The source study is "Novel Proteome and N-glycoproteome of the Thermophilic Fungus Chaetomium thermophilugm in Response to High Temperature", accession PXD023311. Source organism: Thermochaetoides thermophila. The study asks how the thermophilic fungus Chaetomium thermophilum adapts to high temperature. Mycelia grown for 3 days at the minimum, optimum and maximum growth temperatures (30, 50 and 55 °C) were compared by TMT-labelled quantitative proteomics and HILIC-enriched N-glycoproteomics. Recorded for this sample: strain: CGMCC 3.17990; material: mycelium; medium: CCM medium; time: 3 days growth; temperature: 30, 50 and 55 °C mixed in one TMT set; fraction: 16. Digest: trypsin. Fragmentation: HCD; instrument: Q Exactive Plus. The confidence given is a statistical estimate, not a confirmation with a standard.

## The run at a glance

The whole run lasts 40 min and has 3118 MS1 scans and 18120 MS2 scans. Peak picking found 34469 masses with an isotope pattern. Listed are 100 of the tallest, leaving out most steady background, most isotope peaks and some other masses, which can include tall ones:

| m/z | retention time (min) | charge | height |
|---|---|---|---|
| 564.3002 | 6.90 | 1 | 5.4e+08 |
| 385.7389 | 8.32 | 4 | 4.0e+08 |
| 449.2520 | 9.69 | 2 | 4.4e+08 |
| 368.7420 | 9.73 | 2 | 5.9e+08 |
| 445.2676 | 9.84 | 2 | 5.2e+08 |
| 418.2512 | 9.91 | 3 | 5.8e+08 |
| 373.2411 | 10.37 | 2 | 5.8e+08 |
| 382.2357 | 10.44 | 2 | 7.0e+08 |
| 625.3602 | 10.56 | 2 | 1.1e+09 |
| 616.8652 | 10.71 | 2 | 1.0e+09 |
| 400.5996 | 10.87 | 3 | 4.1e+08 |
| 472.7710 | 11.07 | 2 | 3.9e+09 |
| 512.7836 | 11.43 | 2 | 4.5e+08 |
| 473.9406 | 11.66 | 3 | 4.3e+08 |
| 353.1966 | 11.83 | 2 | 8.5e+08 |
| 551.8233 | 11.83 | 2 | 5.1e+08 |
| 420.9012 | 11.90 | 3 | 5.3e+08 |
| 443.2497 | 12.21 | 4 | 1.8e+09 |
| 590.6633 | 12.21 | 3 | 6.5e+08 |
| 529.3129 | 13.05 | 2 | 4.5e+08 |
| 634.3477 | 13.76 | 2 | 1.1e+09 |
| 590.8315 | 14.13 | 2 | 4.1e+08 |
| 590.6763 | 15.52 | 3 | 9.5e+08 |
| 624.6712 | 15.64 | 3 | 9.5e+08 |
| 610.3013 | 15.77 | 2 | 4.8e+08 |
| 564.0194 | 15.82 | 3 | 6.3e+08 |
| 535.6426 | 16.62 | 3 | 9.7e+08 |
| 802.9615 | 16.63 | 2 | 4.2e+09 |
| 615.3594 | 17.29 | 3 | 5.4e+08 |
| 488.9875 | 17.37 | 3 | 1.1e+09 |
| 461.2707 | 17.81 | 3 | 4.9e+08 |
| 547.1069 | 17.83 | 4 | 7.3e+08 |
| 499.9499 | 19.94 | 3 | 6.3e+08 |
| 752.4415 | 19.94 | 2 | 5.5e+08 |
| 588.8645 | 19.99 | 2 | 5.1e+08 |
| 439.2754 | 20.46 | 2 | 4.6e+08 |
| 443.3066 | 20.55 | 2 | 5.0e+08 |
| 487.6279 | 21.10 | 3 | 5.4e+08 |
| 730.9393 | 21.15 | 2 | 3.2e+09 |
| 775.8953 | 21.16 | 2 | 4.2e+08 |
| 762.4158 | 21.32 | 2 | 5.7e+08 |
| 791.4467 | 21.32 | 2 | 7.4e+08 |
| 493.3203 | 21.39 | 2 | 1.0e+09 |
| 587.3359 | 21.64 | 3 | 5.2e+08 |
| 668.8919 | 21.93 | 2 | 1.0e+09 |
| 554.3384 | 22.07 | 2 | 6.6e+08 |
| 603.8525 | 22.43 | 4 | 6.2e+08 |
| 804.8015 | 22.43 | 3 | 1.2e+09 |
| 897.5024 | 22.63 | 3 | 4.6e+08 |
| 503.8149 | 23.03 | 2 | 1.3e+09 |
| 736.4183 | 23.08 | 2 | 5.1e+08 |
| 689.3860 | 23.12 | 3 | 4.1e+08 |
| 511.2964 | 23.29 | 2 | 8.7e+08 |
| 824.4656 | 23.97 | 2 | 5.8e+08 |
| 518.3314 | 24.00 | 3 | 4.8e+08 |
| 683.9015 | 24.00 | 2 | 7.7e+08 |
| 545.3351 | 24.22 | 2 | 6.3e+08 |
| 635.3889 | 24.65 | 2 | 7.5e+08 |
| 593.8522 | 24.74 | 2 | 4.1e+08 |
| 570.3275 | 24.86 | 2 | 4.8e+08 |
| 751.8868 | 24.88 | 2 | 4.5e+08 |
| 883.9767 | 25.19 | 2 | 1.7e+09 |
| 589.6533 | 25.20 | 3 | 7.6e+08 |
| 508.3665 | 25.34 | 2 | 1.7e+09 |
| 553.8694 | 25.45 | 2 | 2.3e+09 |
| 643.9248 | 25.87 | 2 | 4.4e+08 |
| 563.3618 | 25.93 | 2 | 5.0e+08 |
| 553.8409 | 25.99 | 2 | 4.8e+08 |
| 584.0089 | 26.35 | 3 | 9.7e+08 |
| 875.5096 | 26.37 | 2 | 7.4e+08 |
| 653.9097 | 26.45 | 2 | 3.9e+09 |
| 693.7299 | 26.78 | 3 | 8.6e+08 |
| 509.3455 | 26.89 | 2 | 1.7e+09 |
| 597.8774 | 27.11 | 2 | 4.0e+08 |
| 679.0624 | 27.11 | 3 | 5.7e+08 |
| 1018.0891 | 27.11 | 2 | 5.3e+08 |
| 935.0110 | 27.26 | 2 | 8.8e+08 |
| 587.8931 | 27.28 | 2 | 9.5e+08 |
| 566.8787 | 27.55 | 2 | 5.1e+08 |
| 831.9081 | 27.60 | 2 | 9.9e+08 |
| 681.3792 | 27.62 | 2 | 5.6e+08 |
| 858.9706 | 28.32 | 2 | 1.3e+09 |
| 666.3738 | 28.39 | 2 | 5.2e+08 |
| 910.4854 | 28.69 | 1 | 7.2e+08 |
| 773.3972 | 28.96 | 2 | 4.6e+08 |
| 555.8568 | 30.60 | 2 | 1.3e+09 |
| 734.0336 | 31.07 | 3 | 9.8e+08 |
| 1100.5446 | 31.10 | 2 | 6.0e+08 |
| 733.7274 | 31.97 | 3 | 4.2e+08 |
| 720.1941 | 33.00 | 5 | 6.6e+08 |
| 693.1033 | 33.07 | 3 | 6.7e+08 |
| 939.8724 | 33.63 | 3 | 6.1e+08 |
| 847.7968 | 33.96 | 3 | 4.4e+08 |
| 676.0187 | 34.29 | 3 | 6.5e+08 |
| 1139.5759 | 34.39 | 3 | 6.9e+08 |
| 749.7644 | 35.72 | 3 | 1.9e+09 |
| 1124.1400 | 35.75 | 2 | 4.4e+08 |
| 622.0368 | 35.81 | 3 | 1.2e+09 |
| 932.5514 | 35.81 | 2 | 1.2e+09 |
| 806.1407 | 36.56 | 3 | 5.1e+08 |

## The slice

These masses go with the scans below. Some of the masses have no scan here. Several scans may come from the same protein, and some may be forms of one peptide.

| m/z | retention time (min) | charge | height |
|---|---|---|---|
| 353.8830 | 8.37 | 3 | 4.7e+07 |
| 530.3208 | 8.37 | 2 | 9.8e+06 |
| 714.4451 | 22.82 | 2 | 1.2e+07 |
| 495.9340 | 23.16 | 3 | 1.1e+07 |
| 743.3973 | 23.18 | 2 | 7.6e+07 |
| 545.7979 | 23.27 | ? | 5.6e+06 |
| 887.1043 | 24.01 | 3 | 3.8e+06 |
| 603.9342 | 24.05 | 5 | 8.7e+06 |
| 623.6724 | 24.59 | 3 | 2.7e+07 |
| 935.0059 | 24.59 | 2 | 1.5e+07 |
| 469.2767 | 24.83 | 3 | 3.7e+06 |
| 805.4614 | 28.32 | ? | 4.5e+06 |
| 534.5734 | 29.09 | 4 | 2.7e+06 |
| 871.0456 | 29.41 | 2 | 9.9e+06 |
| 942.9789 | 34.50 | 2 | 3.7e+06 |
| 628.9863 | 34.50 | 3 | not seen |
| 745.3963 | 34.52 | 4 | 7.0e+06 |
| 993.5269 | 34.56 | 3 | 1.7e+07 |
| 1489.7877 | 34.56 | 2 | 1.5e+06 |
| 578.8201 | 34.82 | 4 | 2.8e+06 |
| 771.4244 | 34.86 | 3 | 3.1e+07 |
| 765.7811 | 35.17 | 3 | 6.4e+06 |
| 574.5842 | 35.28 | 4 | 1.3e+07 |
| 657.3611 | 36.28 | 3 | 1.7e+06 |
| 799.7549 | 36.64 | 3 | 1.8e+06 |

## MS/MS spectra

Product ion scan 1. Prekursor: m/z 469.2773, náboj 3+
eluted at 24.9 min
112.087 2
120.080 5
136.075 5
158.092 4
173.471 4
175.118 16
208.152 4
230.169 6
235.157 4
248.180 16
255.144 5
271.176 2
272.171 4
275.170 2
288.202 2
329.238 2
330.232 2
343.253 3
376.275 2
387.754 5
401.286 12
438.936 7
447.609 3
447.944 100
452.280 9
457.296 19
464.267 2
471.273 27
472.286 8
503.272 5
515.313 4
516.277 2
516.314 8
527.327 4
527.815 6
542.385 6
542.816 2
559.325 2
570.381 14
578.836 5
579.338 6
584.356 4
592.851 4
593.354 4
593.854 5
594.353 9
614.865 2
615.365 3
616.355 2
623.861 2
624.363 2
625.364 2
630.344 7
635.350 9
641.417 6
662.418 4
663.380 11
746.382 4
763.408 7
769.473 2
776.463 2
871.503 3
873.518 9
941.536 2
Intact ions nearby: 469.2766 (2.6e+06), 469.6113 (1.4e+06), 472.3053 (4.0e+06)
Match: (+229.16)-M(+15.99)RPLFDILR
Match confidence: 0.99
Lower-ranked matches: nothing close
From: Pumilio homology domain family member 3 (CTHT_0023280, G0S4R7, Chaetomium thermophilum)
Assignments:
175.12	y1+
288.20	y2+
401.29	y3+
516.31	y4+
663.38	y5+
776.46	y6+
873.52	y7+
515.31	y8++
503.27	b6++
616.36	b8++
158.09	y1-NH3+
271.18	y2-NH3+
516.28	b2-NH3+
941.54	b6-CH4SO+
447.94	precursor-CH4SO+++
112.09	imm R-NH3
120.08	imm F
230.17	intact tag

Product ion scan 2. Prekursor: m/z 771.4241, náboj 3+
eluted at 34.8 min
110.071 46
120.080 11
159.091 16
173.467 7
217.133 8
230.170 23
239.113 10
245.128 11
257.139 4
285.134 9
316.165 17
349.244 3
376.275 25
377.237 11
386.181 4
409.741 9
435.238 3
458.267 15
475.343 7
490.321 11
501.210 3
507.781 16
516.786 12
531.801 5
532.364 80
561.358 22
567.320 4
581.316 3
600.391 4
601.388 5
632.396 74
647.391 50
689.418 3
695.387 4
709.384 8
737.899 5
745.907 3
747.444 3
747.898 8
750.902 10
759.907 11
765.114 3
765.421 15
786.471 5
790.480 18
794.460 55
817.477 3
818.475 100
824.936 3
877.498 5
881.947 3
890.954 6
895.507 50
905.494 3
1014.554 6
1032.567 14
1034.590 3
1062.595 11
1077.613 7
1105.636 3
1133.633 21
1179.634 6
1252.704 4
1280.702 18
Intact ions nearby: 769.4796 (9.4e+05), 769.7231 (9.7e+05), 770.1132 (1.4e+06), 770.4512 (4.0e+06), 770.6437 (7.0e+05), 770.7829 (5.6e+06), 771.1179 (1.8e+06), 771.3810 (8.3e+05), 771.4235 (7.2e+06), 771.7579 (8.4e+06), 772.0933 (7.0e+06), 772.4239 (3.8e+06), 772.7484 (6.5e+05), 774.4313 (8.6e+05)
Match: (+229.16)-FLAAWPFAFHTFN(+0.98)GVK(+229.16)
Match confidence: 0.99
Lower-ranked matches: nothing close
From: Succinate dehydrogenase cytochrome-like protein (CTHT_0027650, G0S771, Chaetomium thermophilum)
Assignments:
376.28	y1+
475.34	y2+
532.36	y3+
647.39	y4+
794.46	y5+
895.51	y6+
1032.57	y7+
516.79	y7++
1179.63	y8+
747.90	y11++
377.24	b1+
490.32	b2+
561.36	b3+
632.40	b4+
818.48	b5+
1062.60	b7+
1133.63	b8+
1280.70	b9+
709.38	b10++
759.91	b11++
890.95	b13++
877.50	y6-H2O+
1014.55	y7-H2O+
507.78	y7-H2O++
581.32	y8-H2O++
750.90	b11-H2O++
881.95	b13-H2O++
349.24	a1+
790.48	a5+
1105.64	a8+
1252.70	a9+
765.42	precursor-H2O+++
217.13	int PF-CO
239.11	int HT
245.13	int PF
257.14	int FH-CO
285.13	int FH
316.17	int PFA
386.18	int FHT
501.21	int HTFN(+0.98)
110.07	imm H
120.08	imm F
159.09	imm W
230.17	intact tag

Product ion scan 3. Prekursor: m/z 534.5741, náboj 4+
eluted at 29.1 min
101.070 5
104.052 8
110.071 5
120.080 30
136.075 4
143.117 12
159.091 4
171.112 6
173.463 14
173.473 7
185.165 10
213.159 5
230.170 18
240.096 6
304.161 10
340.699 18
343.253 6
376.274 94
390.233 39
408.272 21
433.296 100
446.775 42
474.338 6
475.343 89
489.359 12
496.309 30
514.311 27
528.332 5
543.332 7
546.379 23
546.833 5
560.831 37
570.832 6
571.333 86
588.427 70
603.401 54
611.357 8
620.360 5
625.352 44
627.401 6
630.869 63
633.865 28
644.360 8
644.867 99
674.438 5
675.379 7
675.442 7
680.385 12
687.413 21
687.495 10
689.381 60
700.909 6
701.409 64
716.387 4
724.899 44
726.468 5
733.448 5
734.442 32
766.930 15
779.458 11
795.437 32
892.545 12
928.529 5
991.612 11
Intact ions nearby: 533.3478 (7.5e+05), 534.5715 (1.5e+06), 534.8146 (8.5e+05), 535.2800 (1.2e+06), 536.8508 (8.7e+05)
Match: (+229.16)-ALEHVLVEEQAVLVK(+229.16)
Match confidence: 0.99
Lower-ranked matches: nothing close
From: Pumilio homology domain family member 3 (CTHT_0023280, G0S4R7, Chaetomium thermophilum)
Assignments:
376.27	y1+
475.34	y2+
588.43	y3+
687.50	y4+
543.33	b3+
680.39	b4+
340.70	b4++
779.46	b5+
390.23	b5++
892.55	b6+
446.78	b6++
991.61	b7+
496.31	b7++
560.83	b8++
625.35	b9++
689.38	b10++
724.90	b11++
716.39	b11-NH3++
143.12	int AV-CO
171.11	int AV
185.17	int VL-CO
213.16	int VL
101.07	imm Q
110.07	imm H
230.17	intact tag

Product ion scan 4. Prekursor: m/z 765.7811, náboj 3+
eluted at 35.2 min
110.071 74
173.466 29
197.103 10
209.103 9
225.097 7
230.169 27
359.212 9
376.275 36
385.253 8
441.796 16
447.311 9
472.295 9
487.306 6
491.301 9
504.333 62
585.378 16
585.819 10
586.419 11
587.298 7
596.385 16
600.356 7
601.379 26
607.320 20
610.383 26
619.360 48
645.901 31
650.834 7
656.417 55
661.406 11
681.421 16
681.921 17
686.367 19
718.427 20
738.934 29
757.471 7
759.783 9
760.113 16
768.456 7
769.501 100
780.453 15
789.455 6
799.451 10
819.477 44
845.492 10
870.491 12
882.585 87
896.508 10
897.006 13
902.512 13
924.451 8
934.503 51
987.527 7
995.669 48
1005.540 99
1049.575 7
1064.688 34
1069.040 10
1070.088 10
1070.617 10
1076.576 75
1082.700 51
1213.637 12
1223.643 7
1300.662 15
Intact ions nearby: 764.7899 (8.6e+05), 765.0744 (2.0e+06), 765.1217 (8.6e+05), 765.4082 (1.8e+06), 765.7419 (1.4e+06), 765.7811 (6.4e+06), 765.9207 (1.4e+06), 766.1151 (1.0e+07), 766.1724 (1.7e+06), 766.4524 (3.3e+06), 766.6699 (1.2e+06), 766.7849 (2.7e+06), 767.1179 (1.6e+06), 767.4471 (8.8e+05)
Match: (+229.16)-ELLALLLSHAADTVDQK(+229.16)
Match confidence: 0.99
Lower-ranked matches: nothing close
From: Uncharacterized protein (CTHT_0015440, G0S1Z9, Chaetomium thermophilum)
Assignments:
376.28	y1+
504.33	y2+
619.36	y3+
718.43	y4+
819.48	y5+
934.50	y6+
1005.54	y7+
1076.58	y8+
1213.64	y9+
607.32	y9++
1300.66	y10+
650.83	y10++
359.21	b1+
472.30	b2+
585.38	b3+
656.42	b4+
769.50	b5+
882.59	b6+
995.67	b7+
1082.70	b8+
610.38	b9++
645.90	b10++
681.42	b11++
738.93	b12++
789.46	b13++
896.51	b15++
487.31	y2-NH3+
987.53	y7-H2O+
1064.69	b8-H2O+
601.38	b9-H2O++
780.45	b13-H2O++
759.78	precursor-H2O+++
760.11	precursor-NH3+++
197.10	int SH-CO
209.10	int HA
225.10	int SH
110.07	imm H
230.17	intact tag
681.92	b11++ isotope
897.01	b15++ isotope

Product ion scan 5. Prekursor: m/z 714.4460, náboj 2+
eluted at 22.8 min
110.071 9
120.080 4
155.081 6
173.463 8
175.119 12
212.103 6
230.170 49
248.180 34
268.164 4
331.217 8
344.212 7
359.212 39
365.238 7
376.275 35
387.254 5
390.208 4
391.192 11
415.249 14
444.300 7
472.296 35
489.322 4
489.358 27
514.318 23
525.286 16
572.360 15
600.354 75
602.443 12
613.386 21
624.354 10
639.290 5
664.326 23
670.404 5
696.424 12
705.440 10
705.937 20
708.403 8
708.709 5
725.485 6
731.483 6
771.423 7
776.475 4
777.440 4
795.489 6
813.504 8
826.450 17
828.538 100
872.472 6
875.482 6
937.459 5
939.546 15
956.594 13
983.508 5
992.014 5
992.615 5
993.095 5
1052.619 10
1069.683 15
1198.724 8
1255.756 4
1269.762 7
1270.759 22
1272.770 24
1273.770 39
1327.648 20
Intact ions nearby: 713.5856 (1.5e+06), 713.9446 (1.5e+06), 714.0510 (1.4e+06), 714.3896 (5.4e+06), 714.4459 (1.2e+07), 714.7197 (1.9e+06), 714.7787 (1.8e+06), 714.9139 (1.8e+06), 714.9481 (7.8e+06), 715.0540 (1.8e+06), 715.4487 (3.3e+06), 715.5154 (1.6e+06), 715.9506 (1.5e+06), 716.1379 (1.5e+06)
Match: (+229.16)-ELQPEILK(+229.16)
Match confidence: 0.99
Lower-ranked matches: nothing close
From: Pumilio homology domain family member 3 (CTHT_0023280, G0S4R7, Chaetomium thermophilum)
Assignments:
376.28	y1+
489.36	y2+
602.44	y3+
731.48	y4+
828.54	y5+
956.59	y6+
1069.68	y7+
359.21	b1+
472.30	b2+
600.35	b3+
826.45	b5+
1052.62	b7+
331.22	a1+
444.30	a2+
572.36	a3+
705.44	precursor-H2O++
705.94	precursor-NH3++
230.17	intact tag

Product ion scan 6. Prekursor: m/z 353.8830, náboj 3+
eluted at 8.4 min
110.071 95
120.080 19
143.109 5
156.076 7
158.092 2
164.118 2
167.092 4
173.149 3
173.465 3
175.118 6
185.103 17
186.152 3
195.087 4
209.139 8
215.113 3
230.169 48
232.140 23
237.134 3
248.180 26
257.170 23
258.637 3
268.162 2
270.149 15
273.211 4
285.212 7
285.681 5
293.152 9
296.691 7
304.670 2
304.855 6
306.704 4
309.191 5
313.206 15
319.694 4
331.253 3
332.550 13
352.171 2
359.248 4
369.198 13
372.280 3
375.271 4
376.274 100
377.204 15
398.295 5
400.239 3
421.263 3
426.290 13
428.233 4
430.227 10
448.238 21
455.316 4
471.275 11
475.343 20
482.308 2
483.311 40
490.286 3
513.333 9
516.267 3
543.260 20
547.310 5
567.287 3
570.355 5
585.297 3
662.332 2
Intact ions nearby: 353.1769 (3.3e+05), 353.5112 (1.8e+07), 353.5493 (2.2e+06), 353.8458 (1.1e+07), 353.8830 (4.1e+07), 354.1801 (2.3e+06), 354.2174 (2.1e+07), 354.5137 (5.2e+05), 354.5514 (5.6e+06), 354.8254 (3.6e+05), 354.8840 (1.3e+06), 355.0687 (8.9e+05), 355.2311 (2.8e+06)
Match: unassigned

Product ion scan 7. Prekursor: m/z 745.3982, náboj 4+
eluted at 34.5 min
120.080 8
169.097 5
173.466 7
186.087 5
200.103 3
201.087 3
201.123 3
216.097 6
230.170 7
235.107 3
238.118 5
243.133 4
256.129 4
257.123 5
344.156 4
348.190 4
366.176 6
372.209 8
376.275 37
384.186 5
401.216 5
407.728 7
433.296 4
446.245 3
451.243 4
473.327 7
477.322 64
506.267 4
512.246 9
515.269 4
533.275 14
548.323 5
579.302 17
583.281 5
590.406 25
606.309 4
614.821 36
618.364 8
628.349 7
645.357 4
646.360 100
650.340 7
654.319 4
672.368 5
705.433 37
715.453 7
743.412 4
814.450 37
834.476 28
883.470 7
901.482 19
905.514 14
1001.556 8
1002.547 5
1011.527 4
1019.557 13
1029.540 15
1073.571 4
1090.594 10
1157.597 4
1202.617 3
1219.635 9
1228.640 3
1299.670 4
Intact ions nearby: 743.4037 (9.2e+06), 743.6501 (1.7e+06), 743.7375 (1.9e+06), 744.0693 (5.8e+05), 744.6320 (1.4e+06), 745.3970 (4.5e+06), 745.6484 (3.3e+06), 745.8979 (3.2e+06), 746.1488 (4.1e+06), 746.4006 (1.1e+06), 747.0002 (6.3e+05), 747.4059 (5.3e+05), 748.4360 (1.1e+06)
Match: (+229.16)-SESLPASQQAALSFLEANAEDLTK(+229.16)
Match confidence: 0.99
Lower-ranked matches: nothing close
From: 2-methoxy-6-polyprenyl-1,4-benzoquinol methylase, mitochondrial (COQ5, G0S8V1, Chaetomium thermophilum)
Assignments:
376.28	y1+
477.32	y2+
590.41	y3+
705.43	y4+
834.48	y5+
905.51	y6+
1019.56	y7+
1090.59	y8+
1219.64	y9+
446.25	b2+
533.28	b3+
646.36	b4+
743.41	b5+
814.45	b6+
901.48	b7+
1029.54	b8+
1157.60	b9+
1228.64	b10+
1299.67	b11+
1073.57	y8-NH3+
1202.62	y9-NH3+
515.27	b3-H2O+
628.35	b4-H2O+
883.47	b7-H2O+
1011.53	b8-H2O+
618.36	a4+
169.10	int PA
186.09	int AN
200.10	int QA
201.09	int EA
201.12	int SL
216.10	int SQ
235.11	int SF
238.12	int PAS-H2O
243.13	int LE
256.13	int PAS
257.12	int QQ
344.16	int SQQ
348.19	int LSF
384.19	int PASQ
512.25	int PASQQ
583.28	int PASQQA
120.08	imm F
230.17	intact tag

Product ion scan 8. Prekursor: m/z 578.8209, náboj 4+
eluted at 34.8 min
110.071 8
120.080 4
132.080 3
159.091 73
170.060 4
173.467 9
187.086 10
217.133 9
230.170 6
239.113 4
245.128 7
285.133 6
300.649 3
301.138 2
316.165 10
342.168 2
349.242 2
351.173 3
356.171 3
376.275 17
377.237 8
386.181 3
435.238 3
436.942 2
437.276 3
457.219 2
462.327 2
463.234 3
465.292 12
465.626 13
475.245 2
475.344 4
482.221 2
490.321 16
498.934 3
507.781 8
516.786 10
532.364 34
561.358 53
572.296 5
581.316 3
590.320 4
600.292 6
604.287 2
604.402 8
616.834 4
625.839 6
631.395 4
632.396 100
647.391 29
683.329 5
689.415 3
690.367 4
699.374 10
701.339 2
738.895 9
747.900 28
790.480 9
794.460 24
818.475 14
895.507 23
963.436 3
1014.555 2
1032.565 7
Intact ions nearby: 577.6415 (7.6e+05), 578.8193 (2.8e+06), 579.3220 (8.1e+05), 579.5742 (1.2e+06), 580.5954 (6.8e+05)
The same neutral mass as scan 2, in a different charge state and at about the same time. Shared peaks include that scan's y2+, y3+, y4+, y5+, y6+, y7+, y7++ and y11++.
Match: (+229.16)-FLAAWPFAFHTFN(+0.98)GVK(+229.16)
Match confidence: 0.99
Lower-ranked matches: nothing close
From: Succinate dehydrogenase cytochrome-like protein (CTHT_0027650, G0S771, Chaetomium thermophilum)
Assignments:
376.28	y1+
475.34	y2+
532.36	y3+
647.39	y4+
794.46	y5+
895.51	y6+
1032.57	y7+
516.79	y7++
590.32	y8++
625.84	y9++
699.37	y10++
747.90	y11++
498.93	y11+++
377.24	b1+
490.32	b2+
561.36	b3+
632.40	b4+
818.48	b5+
1014.56	y7-H2O+
507.78	y7-H2O++
581.32	y8-H2O++
616.83	y9-H2O++
690.37	y10-H2O++
738.90	y11-H2O++
349.24	a1+
462.33	a2+
604.40	a4+
790.48	a5+
217.13	int PF-CO
239.11	int HT
245.13	int PF
285.13	int FH
316.17	int PFA
356.17	int AFH
386.18	int FHT
457.22	int AFHT
463.23	int PFAF
600.29	int PFAFH
701.34	int PFAFHT
110.07	imm H
120.08	imm F
159.09	imm W
230.17	intact tag

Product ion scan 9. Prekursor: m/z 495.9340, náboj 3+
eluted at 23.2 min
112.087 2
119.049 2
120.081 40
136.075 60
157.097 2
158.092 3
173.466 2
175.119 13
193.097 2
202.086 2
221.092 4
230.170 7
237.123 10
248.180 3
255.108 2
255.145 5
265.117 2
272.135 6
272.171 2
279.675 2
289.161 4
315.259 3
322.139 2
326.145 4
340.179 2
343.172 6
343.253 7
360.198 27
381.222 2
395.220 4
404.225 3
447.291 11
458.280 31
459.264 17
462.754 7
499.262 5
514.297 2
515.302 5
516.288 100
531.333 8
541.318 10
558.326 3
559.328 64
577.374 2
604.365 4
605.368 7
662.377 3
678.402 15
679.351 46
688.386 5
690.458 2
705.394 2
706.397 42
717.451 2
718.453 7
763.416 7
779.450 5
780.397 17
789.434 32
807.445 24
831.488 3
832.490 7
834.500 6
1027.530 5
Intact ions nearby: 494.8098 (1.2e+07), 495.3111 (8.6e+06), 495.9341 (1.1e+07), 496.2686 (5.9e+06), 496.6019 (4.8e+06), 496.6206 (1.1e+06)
Match: (+229.16)-IDTFTYGVANR
Match confidence: 0.99
Lower-ranked matches: nothing close
From: Glutamine synthetase (CTHT_0062540, G0SE59, Chaetomium thermophilum)
Assignments:
175.12	y1+
289.16	y2+
360.20	y3+
459.26	y4+
516.29	y5+
679.35	y6+
340.18	y6++
780.40	y7+
343.25	b1+
458.28	b2+
559.33	b3+
706.40	b4+
807.45	b5+
1027.53	b7+
158.09	y1-NH3+
272.14	y2-NH3+
343.17	y3-NH3+
499.26	y5-NH3+
541.32	b3-H2O+
688.39	b4-H2O+
789.43	b5-H2O+
315.26	a1+
531.33	a3+
678.40	a4+
779.45	a5+
157.10	int GV
193.10	int YG-CO
221.09	int YG
237.12	int TY-CO
265.12	int TY
322.14	int TYG
112.09	imm R-NH3
120.08	imm F
136.08	imm Y
230.17	intact tag

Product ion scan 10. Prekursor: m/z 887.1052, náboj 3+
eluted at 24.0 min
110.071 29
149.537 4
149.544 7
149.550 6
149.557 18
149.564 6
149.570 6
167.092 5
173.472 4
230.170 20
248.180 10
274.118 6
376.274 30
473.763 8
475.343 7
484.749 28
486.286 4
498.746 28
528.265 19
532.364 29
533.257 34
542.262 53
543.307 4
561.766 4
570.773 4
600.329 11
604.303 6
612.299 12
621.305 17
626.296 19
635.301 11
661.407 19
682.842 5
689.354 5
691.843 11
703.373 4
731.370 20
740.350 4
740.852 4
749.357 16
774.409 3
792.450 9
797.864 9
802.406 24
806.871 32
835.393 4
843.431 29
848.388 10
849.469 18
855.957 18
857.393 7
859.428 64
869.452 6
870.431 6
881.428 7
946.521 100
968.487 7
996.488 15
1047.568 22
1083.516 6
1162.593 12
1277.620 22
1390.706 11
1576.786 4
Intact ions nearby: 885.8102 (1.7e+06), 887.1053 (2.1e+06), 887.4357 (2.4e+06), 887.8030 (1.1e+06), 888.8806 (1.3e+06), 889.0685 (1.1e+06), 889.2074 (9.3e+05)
Match: (+229.16)-ANAGGMAGHSWLDDTPGMEGVK(+229.16)
Match confidence: 0.99
Lower-ranked matches: nothing close
From: non-specific serine/threonine protein kinase (CTHT_0004130, G0RZT6, Chaetomium thermophilum)
Assignments:
376.27	y1+
475.34	y2+
532.36	y3+
661.41	y4+
792.45	y5+
849.47	y6+
946.52	y7+
473.76	y7++
1047.57	y8+
1162.59	y9+
1277.62	y10+
1390.71	y11+
1576.79	y12+
486.29	b3+
543.31	b4+
600.33	b5+
731.37	b6+
802.41	b7+
859.43	b8+
996.49	b9+
498.75	b9++
1083.52	b10+
542.26	b10++
635.30	b11++
691.84	b12++
749.36	b13++
806.87	b14++
857.39	b15++
533.26	b10-H2O++
626.30	b11-H2O++
682.84	b12-H2O++
740.35	b13-H2O++
797.86	b14-H2O++
848.39	b15-H2O++
703.37	a6+
774.41	a7+
968.49	a9+
881.43	precursor-NH3+++
274.12	int SW
110.07	imm H
230.17	intact tag
740.85	b13-H2O++ isotope

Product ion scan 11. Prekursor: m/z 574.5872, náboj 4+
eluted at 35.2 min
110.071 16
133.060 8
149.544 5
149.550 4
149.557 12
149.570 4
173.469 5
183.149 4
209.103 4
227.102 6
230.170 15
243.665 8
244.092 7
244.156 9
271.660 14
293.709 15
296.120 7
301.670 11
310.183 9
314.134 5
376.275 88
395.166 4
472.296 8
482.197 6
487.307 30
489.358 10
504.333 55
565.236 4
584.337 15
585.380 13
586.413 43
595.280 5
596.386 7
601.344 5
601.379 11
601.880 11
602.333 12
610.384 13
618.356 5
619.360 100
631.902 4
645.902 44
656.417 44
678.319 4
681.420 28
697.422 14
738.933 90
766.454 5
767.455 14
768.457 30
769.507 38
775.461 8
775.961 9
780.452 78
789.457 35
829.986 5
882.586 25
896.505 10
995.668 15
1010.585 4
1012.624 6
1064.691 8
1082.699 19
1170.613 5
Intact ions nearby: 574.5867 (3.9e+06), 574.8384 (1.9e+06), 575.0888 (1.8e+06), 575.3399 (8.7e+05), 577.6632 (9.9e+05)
The same neutral mass as scan 4, in a different charge state and at about the same time. The peaks in common include scan 4's b10++, b11++, b12++, b13++, b15++, y1+, y2+ and y3+.
Match: (+229.16)-ELLALLLSHAADTVDQK(+229.16)
Match confidence: 0.99
Lower-ranked matches: nothing close
From: Uncharacterized protein (CTHT_0015440, G0S1Z9, Chaetomium thermophilum)
Assignments:
376.28	y1+
504.33	y2+
619.36	y3+
310.18	y3++
472.30	b2+
585.38	b3+
656.42	b4+
769.51	b5+
882.59	b6+
995.67	b7+
1082.70	b8+
610.38	b9++
645.90	b10++
681.42	b11++
738.93	b12++
789.46	b13++
896.51	b15++
487.31	y2-NH3+
244.16	y2-NH3++
601.34	y3-H2O+
602.33	y3-NH3+
301.67	y3-NH3++
1064.69	b8-H2O+
601.38	b9-H2O++
780.45	b13-H2O++
829.99	b14-H2O++
209.10	int HA
244.09	int DQ
395.17	int HAAD
110.07	imm H
230.17	intact tag
601.88	b9-H2O++ isotope

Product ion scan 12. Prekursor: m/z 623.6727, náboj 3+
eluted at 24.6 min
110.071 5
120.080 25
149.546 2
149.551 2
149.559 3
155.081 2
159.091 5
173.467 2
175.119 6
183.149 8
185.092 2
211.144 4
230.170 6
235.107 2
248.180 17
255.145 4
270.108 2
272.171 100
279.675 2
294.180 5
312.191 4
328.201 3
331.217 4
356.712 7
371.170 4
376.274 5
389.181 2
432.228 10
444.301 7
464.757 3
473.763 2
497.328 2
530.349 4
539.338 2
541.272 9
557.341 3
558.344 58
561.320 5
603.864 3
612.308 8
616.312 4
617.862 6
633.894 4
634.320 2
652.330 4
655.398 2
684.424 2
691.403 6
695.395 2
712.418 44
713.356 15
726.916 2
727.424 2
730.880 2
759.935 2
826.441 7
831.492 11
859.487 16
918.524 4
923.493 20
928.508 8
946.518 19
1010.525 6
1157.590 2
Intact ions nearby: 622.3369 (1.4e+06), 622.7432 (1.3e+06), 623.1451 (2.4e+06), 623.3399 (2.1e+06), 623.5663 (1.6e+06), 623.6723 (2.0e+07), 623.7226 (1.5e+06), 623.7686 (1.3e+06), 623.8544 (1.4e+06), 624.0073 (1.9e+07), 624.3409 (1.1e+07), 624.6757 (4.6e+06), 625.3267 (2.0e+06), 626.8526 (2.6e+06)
Match: (+229.16)-TLNPGFSPLTAGPDPR
Match confidence: 0.99
Lower-ranked matches: nothing close
From: 2-methoxy-6-polyprenyl-1,4-benzoquinol methylase, mitochondrial (COQ5, G0S8V1, Chaetomium thermophilum)
Assignments:
175.12	y1+
272.17	y2+
541.27	y5+
612.31	y6+
713.36	y7+
826.44	y8+
923.49	y9+
1010.53	y10+
1157.59	y11+
331.22	b1+
444.30	b2+
558.34	b3+
655.40	b4+
712.42	b5+
859.49	b6+
946.52	b7+
255.15	y2-NH3+
695.40	b5-NH3+
928.51	b7-H2O+
530.35	a3+
684.42	a5+
831.49	a6+
918.52	a7+
155.08	int PG
183.15	int PL-CO
185.09	int SP
211.14	int PL
235.11	int FS
270.11	int GPD
294.18	int PLT-H2O
312.19	int PLT
389.18	int PGFS
120.08	imm F
230.17	intact tag

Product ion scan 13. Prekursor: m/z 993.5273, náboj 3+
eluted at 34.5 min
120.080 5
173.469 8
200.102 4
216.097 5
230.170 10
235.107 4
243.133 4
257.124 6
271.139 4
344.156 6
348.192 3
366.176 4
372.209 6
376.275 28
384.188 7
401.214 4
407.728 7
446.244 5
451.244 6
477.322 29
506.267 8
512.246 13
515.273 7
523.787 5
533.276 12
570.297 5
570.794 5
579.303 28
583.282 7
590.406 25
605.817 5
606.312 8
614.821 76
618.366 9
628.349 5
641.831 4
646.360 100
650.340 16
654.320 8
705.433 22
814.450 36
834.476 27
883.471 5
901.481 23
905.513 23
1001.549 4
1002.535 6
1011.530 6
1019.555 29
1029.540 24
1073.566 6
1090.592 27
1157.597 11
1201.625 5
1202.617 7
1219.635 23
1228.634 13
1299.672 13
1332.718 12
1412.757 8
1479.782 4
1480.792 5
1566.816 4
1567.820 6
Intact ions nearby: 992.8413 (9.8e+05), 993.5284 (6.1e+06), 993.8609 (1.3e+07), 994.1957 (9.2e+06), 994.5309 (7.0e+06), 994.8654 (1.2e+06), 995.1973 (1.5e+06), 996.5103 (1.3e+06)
Same neutral mass as scan 7, at another charge and at about the same time. Shared peaks include that scan's y2+, y3+, y4+, y5+, y6+, y7+, y8+ and y9+.
Match: (+229.16)-SESLPASQQAALSFLEANAEDLTK(+229.16)
Match confidence: 0.99
Lower-ranked matches: nothing close
From: 2-methoxy-6-polyprenyl-1,4-benzoquinol methylase, mitochondrial (COQ5, G0S8V1, Chaetomium thermophilum)
Assignments:
376.28	y1+
477.32	y2+
590.41	y3+
705.43	y4+
834.48	y5+
905.51	y6+
1019.56	y7+
1090.59	y8+
1219.64	y9+
1332.72	y10+
1479.78	y11+
1566.82	y12+
446.24	b2+
533.28	b3+
646.36	b4+
814.45	b6+
901.48	b7+
1029.54	b8+
1157.60	b9+
1228.63	b10+
1299.67	b11+
1412.76	b12+
1001.55	y7-H2O+
1002.54	y7-NH3+
1073.57	y8-NH3+
1201.63	y9-H2O+
1202.62	y9-NH3+
628.35	b4-H2O+
883.47	b7-H2O+
1011.53	b8-H2O+
618.37	a4+
200.10	int QA
216.10	int SQ
235.11	int SF
243.13	int LE
257.12	int QQ
271.14	int QAA
344.16	int SQQ
348.19	int LSF
384.19	int PASQ
512.25	int PASQQ
583.28	int PASQQA
120.08	imm F
230.17	intact tag
1480.79	y11+ isotope
1567.82	y12+ isotope

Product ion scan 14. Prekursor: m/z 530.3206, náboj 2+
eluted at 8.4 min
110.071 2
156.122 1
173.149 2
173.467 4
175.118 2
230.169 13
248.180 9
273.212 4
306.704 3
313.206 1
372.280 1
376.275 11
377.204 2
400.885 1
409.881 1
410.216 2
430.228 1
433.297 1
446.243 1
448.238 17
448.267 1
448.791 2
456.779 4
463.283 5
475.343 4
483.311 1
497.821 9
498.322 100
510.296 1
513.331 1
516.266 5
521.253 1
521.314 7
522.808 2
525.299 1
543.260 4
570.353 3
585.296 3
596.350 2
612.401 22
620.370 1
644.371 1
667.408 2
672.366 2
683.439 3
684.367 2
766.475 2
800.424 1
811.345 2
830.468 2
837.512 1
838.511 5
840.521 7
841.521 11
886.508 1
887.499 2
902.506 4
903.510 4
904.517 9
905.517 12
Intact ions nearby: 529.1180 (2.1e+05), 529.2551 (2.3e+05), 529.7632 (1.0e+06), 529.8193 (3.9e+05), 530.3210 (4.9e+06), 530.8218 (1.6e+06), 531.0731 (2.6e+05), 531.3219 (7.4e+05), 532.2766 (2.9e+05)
Match: no confident match

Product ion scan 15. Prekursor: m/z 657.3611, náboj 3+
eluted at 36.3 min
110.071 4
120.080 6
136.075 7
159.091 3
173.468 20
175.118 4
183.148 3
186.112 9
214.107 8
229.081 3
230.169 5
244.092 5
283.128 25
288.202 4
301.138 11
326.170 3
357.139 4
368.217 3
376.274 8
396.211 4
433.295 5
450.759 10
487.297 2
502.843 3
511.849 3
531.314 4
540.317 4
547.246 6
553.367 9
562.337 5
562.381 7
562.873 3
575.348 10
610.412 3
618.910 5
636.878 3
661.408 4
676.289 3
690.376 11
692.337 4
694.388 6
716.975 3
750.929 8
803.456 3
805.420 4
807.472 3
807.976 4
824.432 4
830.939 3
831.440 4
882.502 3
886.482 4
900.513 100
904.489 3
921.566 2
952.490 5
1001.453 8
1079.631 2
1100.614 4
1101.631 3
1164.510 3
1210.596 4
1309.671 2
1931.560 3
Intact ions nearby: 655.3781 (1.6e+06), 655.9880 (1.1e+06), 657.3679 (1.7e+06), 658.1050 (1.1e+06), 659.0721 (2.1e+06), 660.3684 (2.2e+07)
Match: (+42.01)-ADQLLDQLRDVVEGK(+229.16)
Match confidence: 0.90
Lower-ranked matches: nothing close
From: Signal peptidase complex subunit 1 (CTHT_0023620, G0S504, Chaetomium thermophilum)
Assignments:
376.27	y1+
433.30	y2+
562.34	y3+
661.41	y4+
636.88	y9++
694.39	y10++
750.93	y11++
807.47	y12++
229.08	b2+
357.14	b3+
1210.60	b10+
1309.67	b11+
230.17	intact tag
807.98	y12++ isotope

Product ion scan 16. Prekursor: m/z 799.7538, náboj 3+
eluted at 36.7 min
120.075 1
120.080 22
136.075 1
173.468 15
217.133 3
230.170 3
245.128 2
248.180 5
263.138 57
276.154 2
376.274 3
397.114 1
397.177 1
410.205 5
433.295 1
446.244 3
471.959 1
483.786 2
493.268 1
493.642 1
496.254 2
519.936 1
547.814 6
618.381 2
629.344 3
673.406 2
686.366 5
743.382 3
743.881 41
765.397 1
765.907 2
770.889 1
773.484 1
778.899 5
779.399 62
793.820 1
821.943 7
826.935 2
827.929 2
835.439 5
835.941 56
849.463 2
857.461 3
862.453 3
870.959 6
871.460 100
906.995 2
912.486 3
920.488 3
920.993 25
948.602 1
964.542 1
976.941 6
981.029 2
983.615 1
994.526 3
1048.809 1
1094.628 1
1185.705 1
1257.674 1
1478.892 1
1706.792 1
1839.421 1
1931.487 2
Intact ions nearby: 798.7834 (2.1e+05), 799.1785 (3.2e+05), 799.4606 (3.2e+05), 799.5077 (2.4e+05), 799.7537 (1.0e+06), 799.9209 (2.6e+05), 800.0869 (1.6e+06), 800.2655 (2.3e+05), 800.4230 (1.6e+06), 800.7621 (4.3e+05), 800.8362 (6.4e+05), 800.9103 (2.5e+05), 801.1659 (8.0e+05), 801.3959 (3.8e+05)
Match: (+229.16)-TDK(+229.16)YQYNDALAVFFPF
Match confidence: 0.99
Lower-ranked matches: nothing close
From: Putative nicotinamide mononucleotide transmembrane transporter protein (CTHT_0050380, G0SD11, Chaetomium thermophilum)
Assignments:
263.14	y2+
410.21	y3+
446.24	b2+
483.79	b4++
1094.63	b5+
547.81	b5++
1257.67	b6+
629.34	b6++
686.37	b7++
743.88	b8++
779.40	b9++
835.94	b10++
871.46	b11++
920.99	b12++
994.53	b13++
245.13	y2-H2O+
770.89	b9-NH3++
826.94	b10-H2O++
862.45	b11-H2O++
912.49	b12-NH3++
120.08	imm F
136.08	imm Y
230.17	intact tag

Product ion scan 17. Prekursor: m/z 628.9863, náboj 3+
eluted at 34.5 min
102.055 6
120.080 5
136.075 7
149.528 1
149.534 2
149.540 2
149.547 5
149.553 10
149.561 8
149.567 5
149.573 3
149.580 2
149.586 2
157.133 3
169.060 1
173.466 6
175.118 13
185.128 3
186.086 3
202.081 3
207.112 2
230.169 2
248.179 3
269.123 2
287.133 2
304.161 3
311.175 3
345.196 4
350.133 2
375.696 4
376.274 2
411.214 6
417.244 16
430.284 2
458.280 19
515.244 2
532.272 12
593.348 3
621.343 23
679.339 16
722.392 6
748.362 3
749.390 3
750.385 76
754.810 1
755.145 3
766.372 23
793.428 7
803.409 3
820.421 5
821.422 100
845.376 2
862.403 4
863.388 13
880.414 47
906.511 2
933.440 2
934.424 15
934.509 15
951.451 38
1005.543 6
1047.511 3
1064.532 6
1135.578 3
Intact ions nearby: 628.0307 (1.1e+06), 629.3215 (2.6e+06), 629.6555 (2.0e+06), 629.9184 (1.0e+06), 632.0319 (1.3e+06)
Match: (+229.16)-DLYEALANSFDLER
Match confidence: 0.99
Lower-ranked matches: nothing close
From: ubiquitinyl hydrolase 1 (CTHT_0016620, G0S2B2, Chaetomium thermophilum)
Assignments:
175.12	y1+
304.16	y2+
417.24	y3+
532.27	y4+
679.34	y5+
766.37	y6+
880.41	y7+
951.45	y8+
1064.53	y9+
1135.58	y10+
345.20	b1+
458.28	b2+
621.34	b3+
750.39	b4+
821.42	b5+
934.51	b6+
1005.54	b7+
287.13	y2-NH3+
515.24	y4-NH3+
748.36	y6-H2O+
862.40	y7-H2O+
863.39	y7-NH3+
933.44	y8-H2O+
934.42	y8-NH3+
1047.51	y9-NH3+
803.41	b5-H2O+
430.28	a2+
593.35	a3+
722.39	a4+
793.43	a5+
906.51	a6+
157.13	int AL-CO
185.13	int AL
186.09	int AN
202.08	int NS
350.13	int SFD
102.06	imm E
120.08	imm F
136.08	imm Y
230.17	intact tag

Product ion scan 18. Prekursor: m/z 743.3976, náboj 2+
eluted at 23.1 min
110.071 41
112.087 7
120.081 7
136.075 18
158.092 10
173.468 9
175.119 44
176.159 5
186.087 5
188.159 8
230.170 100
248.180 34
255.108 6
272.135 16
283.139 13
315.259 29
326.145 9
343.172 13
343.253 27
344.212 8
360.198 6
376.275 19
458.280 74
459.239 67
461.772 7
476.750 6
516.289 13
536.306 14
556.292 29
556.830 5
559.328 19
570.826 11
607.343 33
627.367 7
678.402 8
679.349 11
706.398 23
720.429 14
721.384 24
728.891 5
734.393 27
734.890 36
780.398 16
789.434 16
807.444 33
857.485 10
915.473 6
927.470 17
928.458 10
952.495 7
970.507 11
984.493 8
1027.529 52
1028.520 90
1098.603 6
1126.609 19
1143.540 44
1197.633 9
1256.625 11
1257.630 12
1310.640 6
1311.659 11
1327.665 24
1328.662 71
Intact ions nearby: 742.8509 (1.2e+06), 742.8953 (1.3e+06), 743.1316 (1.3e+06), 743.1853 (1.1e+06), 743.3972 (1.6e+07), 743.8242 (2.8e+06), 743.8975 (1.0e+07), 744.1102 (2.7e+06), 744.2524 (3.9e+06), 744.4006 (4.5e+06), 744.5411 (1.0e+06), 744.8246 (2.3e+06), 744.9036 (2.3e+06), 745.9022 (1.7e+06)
Same neutral mass as scan 9, at another charge and at about the same time. Shared peaks include scan 9's b4+, b5+, b7+, y1+, y3+, y5+, y6+ and y7+.
Match: (+229.16)-IDTFTYGVANR
Match confidence: 0.99
Lower-ranked matches: nothing close
From: Glutamine synthetase (CTHT_0062540, G0SE59, Chaetomium thermophilum)
Assignments:
175.12	y1+
360.20	y3+
516.29	y5+
679.35	y6+
780.40	y7+
927.47	y8+
1028.52	y9+
1143.54	y10+
343.25	b1+
458.28	b2+
559.33	b3+
706.40	b4+
807.44	b5+
970.51	b6+
1027.53	b7+
1197.63	b9+
158.09	y1-NH3+
272.14	y2-NH3+
343.17	y3-NH3+
789.43	b5-H2O+
952.50	b6-H2O+
315.26	a1+
678.40	a4+
734.39	precursor-H2O++
734.89	precursor-NH3++
186.09	int AN
112.09	imm R-NH3
120.08	imm F
136.08	imm Y
230.17	intact tag

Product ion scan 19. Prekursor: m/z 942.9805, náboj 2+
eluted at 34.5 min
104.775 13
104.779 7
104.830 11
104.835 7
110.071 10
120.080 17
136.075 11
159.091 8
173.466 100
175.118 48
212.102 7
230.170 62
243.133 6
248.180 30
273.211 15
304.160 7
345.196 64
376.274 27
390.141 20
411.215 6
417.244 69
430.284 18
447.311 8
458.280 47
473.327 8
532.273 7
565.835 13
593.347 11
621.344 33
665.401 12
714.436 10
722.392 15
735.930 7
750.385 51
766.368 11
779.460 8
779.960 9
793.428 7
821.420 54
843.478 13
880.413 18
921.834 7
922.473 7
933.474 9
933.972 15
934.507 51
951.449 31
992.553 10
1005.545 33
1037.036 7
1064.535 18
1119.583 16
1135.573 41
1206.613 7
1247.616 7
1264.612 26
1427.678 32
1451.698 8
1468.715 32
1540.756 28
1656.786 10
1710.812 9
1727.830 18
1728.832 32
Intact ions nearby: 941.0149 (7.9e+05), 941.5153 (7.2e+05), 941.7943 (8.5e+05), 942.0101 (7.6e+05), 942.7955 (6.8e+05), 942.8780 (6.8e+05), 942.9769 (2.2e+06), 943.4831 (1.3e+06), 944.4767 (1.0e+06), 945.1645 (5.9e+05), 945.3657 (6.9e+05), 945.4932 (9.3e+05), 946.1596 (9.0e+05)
Same neutral mass as scan 17, in a different charge state and at about the same time. The peaks in common include that scan's y2+, y3+, y4+, y6+, y7+, y8+, y9+ and y10+.
Match: (+229.16)-DLYEALANSFDLER
Match confidence: 0.99
Lower-ranked matches: nothing close
From: ubiquitinyl hydrolase 1 (CTHT_0016620, G0S2B2, Chaetomium thermophilum)
Assignments:
175.12	y1+
304.16	y2+
417.24	y3+
532.27	y4+
766.37	y6+
880.41	y7+
951.45	y8+
1064.54	y9+
1135.57	y10+
1264.61	y11+
1427.68	y12+
1540.76	y13+
345.20	b1+
458.28	b2+
621.34	b3+
750.39	b4+
821.42	b5+
934.51	b6+
1005.55	b7+
1119.58	b8+
1206.61	b9+
1468.72	b11+
1451.70	b11-NH3+
430.28	a2+
593.35	a3+
722.39	a4+
793.43	a5+
933.97	precursor-H2O++
243.13	int LE
120.08	imm F
136.08	imm Y
230.17	intact tag

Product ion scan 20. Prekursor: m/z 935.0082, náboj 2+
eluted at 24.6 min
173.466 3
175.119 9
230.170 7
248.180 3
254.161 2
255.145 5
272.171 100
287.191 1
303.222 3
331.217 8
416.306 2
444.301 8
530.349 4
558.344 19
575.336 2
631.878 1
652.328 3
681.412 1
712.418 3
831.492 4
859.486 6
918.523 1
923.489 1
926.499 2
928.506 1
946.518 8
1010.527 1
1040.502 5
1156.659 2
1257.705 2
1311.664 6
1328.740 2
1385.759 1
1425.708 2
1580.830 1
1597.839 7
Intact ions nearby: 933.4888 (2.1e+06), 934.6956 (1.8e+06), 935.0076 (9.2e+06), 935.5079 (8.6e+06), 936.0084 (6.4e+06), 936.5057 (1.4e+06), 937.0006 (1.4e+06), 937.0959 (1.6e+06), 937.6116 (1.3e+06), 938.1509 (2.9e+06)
Same neutral mass as scan 12, at another charge and at about the same time. The peaks in common include that scan's b3+, b5+, b6+, b7+, y1+, y2+, y9+ and y10+.
Match: (+229.16)-TLNPGFSPLTAGPDPR
Match confidence: 0.99
Lower-ranked matches: nothing close
From: 2-methoxy-6-polyprenyl-1,4-benzoquinol methylase, mitochondrial (COQ5, G0S8V1, Chaetomium thermophilum)
Assignments:
175.12	y1+
272.17	y2+
923.49	y9+
1010.53	y10+
1311.66	y13+
1425.71	y14+
331.22	b1+
444.30	b2+
558.34	b3+
712.42	b5+
859.49	b6+
946.52	b7+
1156.66	b9+
1257.71	b10+
1328.74	b11+
1385.76	b12+
1597.84	b14+
254.16	y2-H2O+
255.15	y2-NH3+
928.51	b7-H2O+
303.22	a1+
416.31	a2+
530.35	a3+
831.49	a6+
918.52	a7+
926.50	precursor-NH3++
230.17	intact tag

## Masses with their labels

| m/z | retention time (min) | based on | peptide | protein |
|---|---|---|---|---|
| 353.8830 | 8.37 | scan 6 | unassigned | - |
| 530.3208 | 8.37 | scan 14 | unassigned | - |
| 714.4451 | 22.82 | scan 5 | (+229.16)-ELQPEILK(+229.16) | Pumilio homology domain family member 3 (G0S4R7) |
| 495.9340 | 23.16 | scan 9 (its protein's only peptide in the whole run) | (+229.16)-IDTFTYGVANR | Glutamine synthetase (G0SE59) (rests on one peptide) |
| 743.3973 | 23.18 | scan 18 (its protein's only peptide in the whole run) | (+229.16)-IDTFTYGVANR | Glutamine synthetase (G0SE59) (rests on one peptide) |
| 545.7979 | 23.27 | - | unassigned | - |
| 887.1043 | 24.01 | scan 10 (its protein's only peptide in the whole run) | (+229.16)-ANAGGMAGHSWLDDTPGMEGVK(+229.16) | non-specific serine/threonine protein kinase (G0RZT6) (rests on one peptide) |
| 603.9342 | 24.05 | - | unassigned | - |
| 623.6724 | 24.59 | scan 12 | (+229.16)-TLNPGFSPLTAGPDPR | COQ5 |
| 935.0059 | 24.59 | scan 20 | (+229.16)-TLNPGFSPLTAGPDPR | COQ5 |
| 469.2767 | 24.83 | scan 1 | (+229.16)-M(+15.99)RPLFDILR | Pumilio homology domain family member 3 (G0S4R7) |
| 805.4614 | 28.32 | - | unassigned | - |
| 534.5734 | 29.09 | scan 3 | (+229.16)-ALEHVLVEEQAVLVK(+229.16) | Pumilio homology domain family member 3 (G0S4R7) |
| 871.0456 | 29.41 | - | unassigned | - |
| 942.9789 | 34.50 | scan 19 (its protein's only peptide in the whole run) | (+229.16)-DLYEALANSFDLER | ubiquitinyl hydrolase 1 (G0S2B2) (rests on one peptide) |
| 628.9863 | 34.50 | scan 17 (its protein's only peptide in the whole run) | (+229.16)-DLYEALANSFDLER | ubiquitinyl hydrolase 1 (G0S2B2) (rests on one peptide) |
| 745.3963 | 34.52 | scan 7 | (+229.16)-SESLPASQQAALSFLEANAEDLTK(+229.16) | COQ5 |
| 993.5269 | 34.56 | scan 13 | (+229.16)-SESLPASQQAALSFLEANAEDLTK(+229.16) | COQ5 |
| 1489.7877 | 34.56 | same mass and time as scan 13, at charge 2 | (+229.16)-SESLPASQQAALSFLEANAEDLTK(+229.16) | COQ5 |
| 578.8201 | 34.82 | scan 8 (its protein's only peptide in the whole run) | (+229.16)-FLAAWPFAFHTFN(+0.98)GVK(+229.16) | Succinate dehydrogenase cytochrome-like protein (G0S771) (rests on one peptide) |
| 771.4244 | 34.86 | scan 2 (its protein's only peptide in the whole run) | (+229.16)-FLAAWPFAFHTFN(+0.98)GVK(+229.16) | Succinate dehydrogenase cytochrome-like protein (G0S771) (rests on one peptide) |
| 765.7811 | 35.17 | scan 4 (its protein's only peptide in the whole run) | (+229.16)-ELLALLLSHAADTVDQK(+229.16) | Uncharacterized protein (G0S1Z9) (rests on one peptide) |
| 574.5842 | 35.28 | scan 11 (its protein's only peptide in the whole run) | (+229.16)-ELLALLLSHAADTVDQK(+229.16) | Uncharacterized protein (G0S1Z9) (rests on one peptide) |
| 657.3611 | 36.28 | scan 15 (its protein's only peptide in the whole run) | (+42.01)-ADQLLDQLRDVVEGK(+229.16) | Signal peptidase complex subunit 1 (G0S504) (rests on one peptide) |
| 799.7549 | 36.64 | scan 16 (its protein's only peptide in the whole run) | (+229.16)-TDK(+229.16)YQYNDALAVFFPF | Putative nicotinamide mononucleotide transmembrane transporter protein (G0SD11) (rests on one peptide) |

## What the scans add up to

- Scans 1, 3 and 5: 3 peptides of Pumilio homology domain family member 3 (CTHT_0023280, G0S4R7, Chaetomium thermophilum). These scans cover residues 602-624 and 804-812 of its 866 residues.
- Scans 7, 12, 13 and 20: 2 peptides of 2-methoxy-6-polyprenyl-1,4-benzoquinol methylase, mitochondrial (COQ5, G0S8V1, Chaetomium thermophilum). These scans cover residues 124-139 and 190-213 of its 369 residues.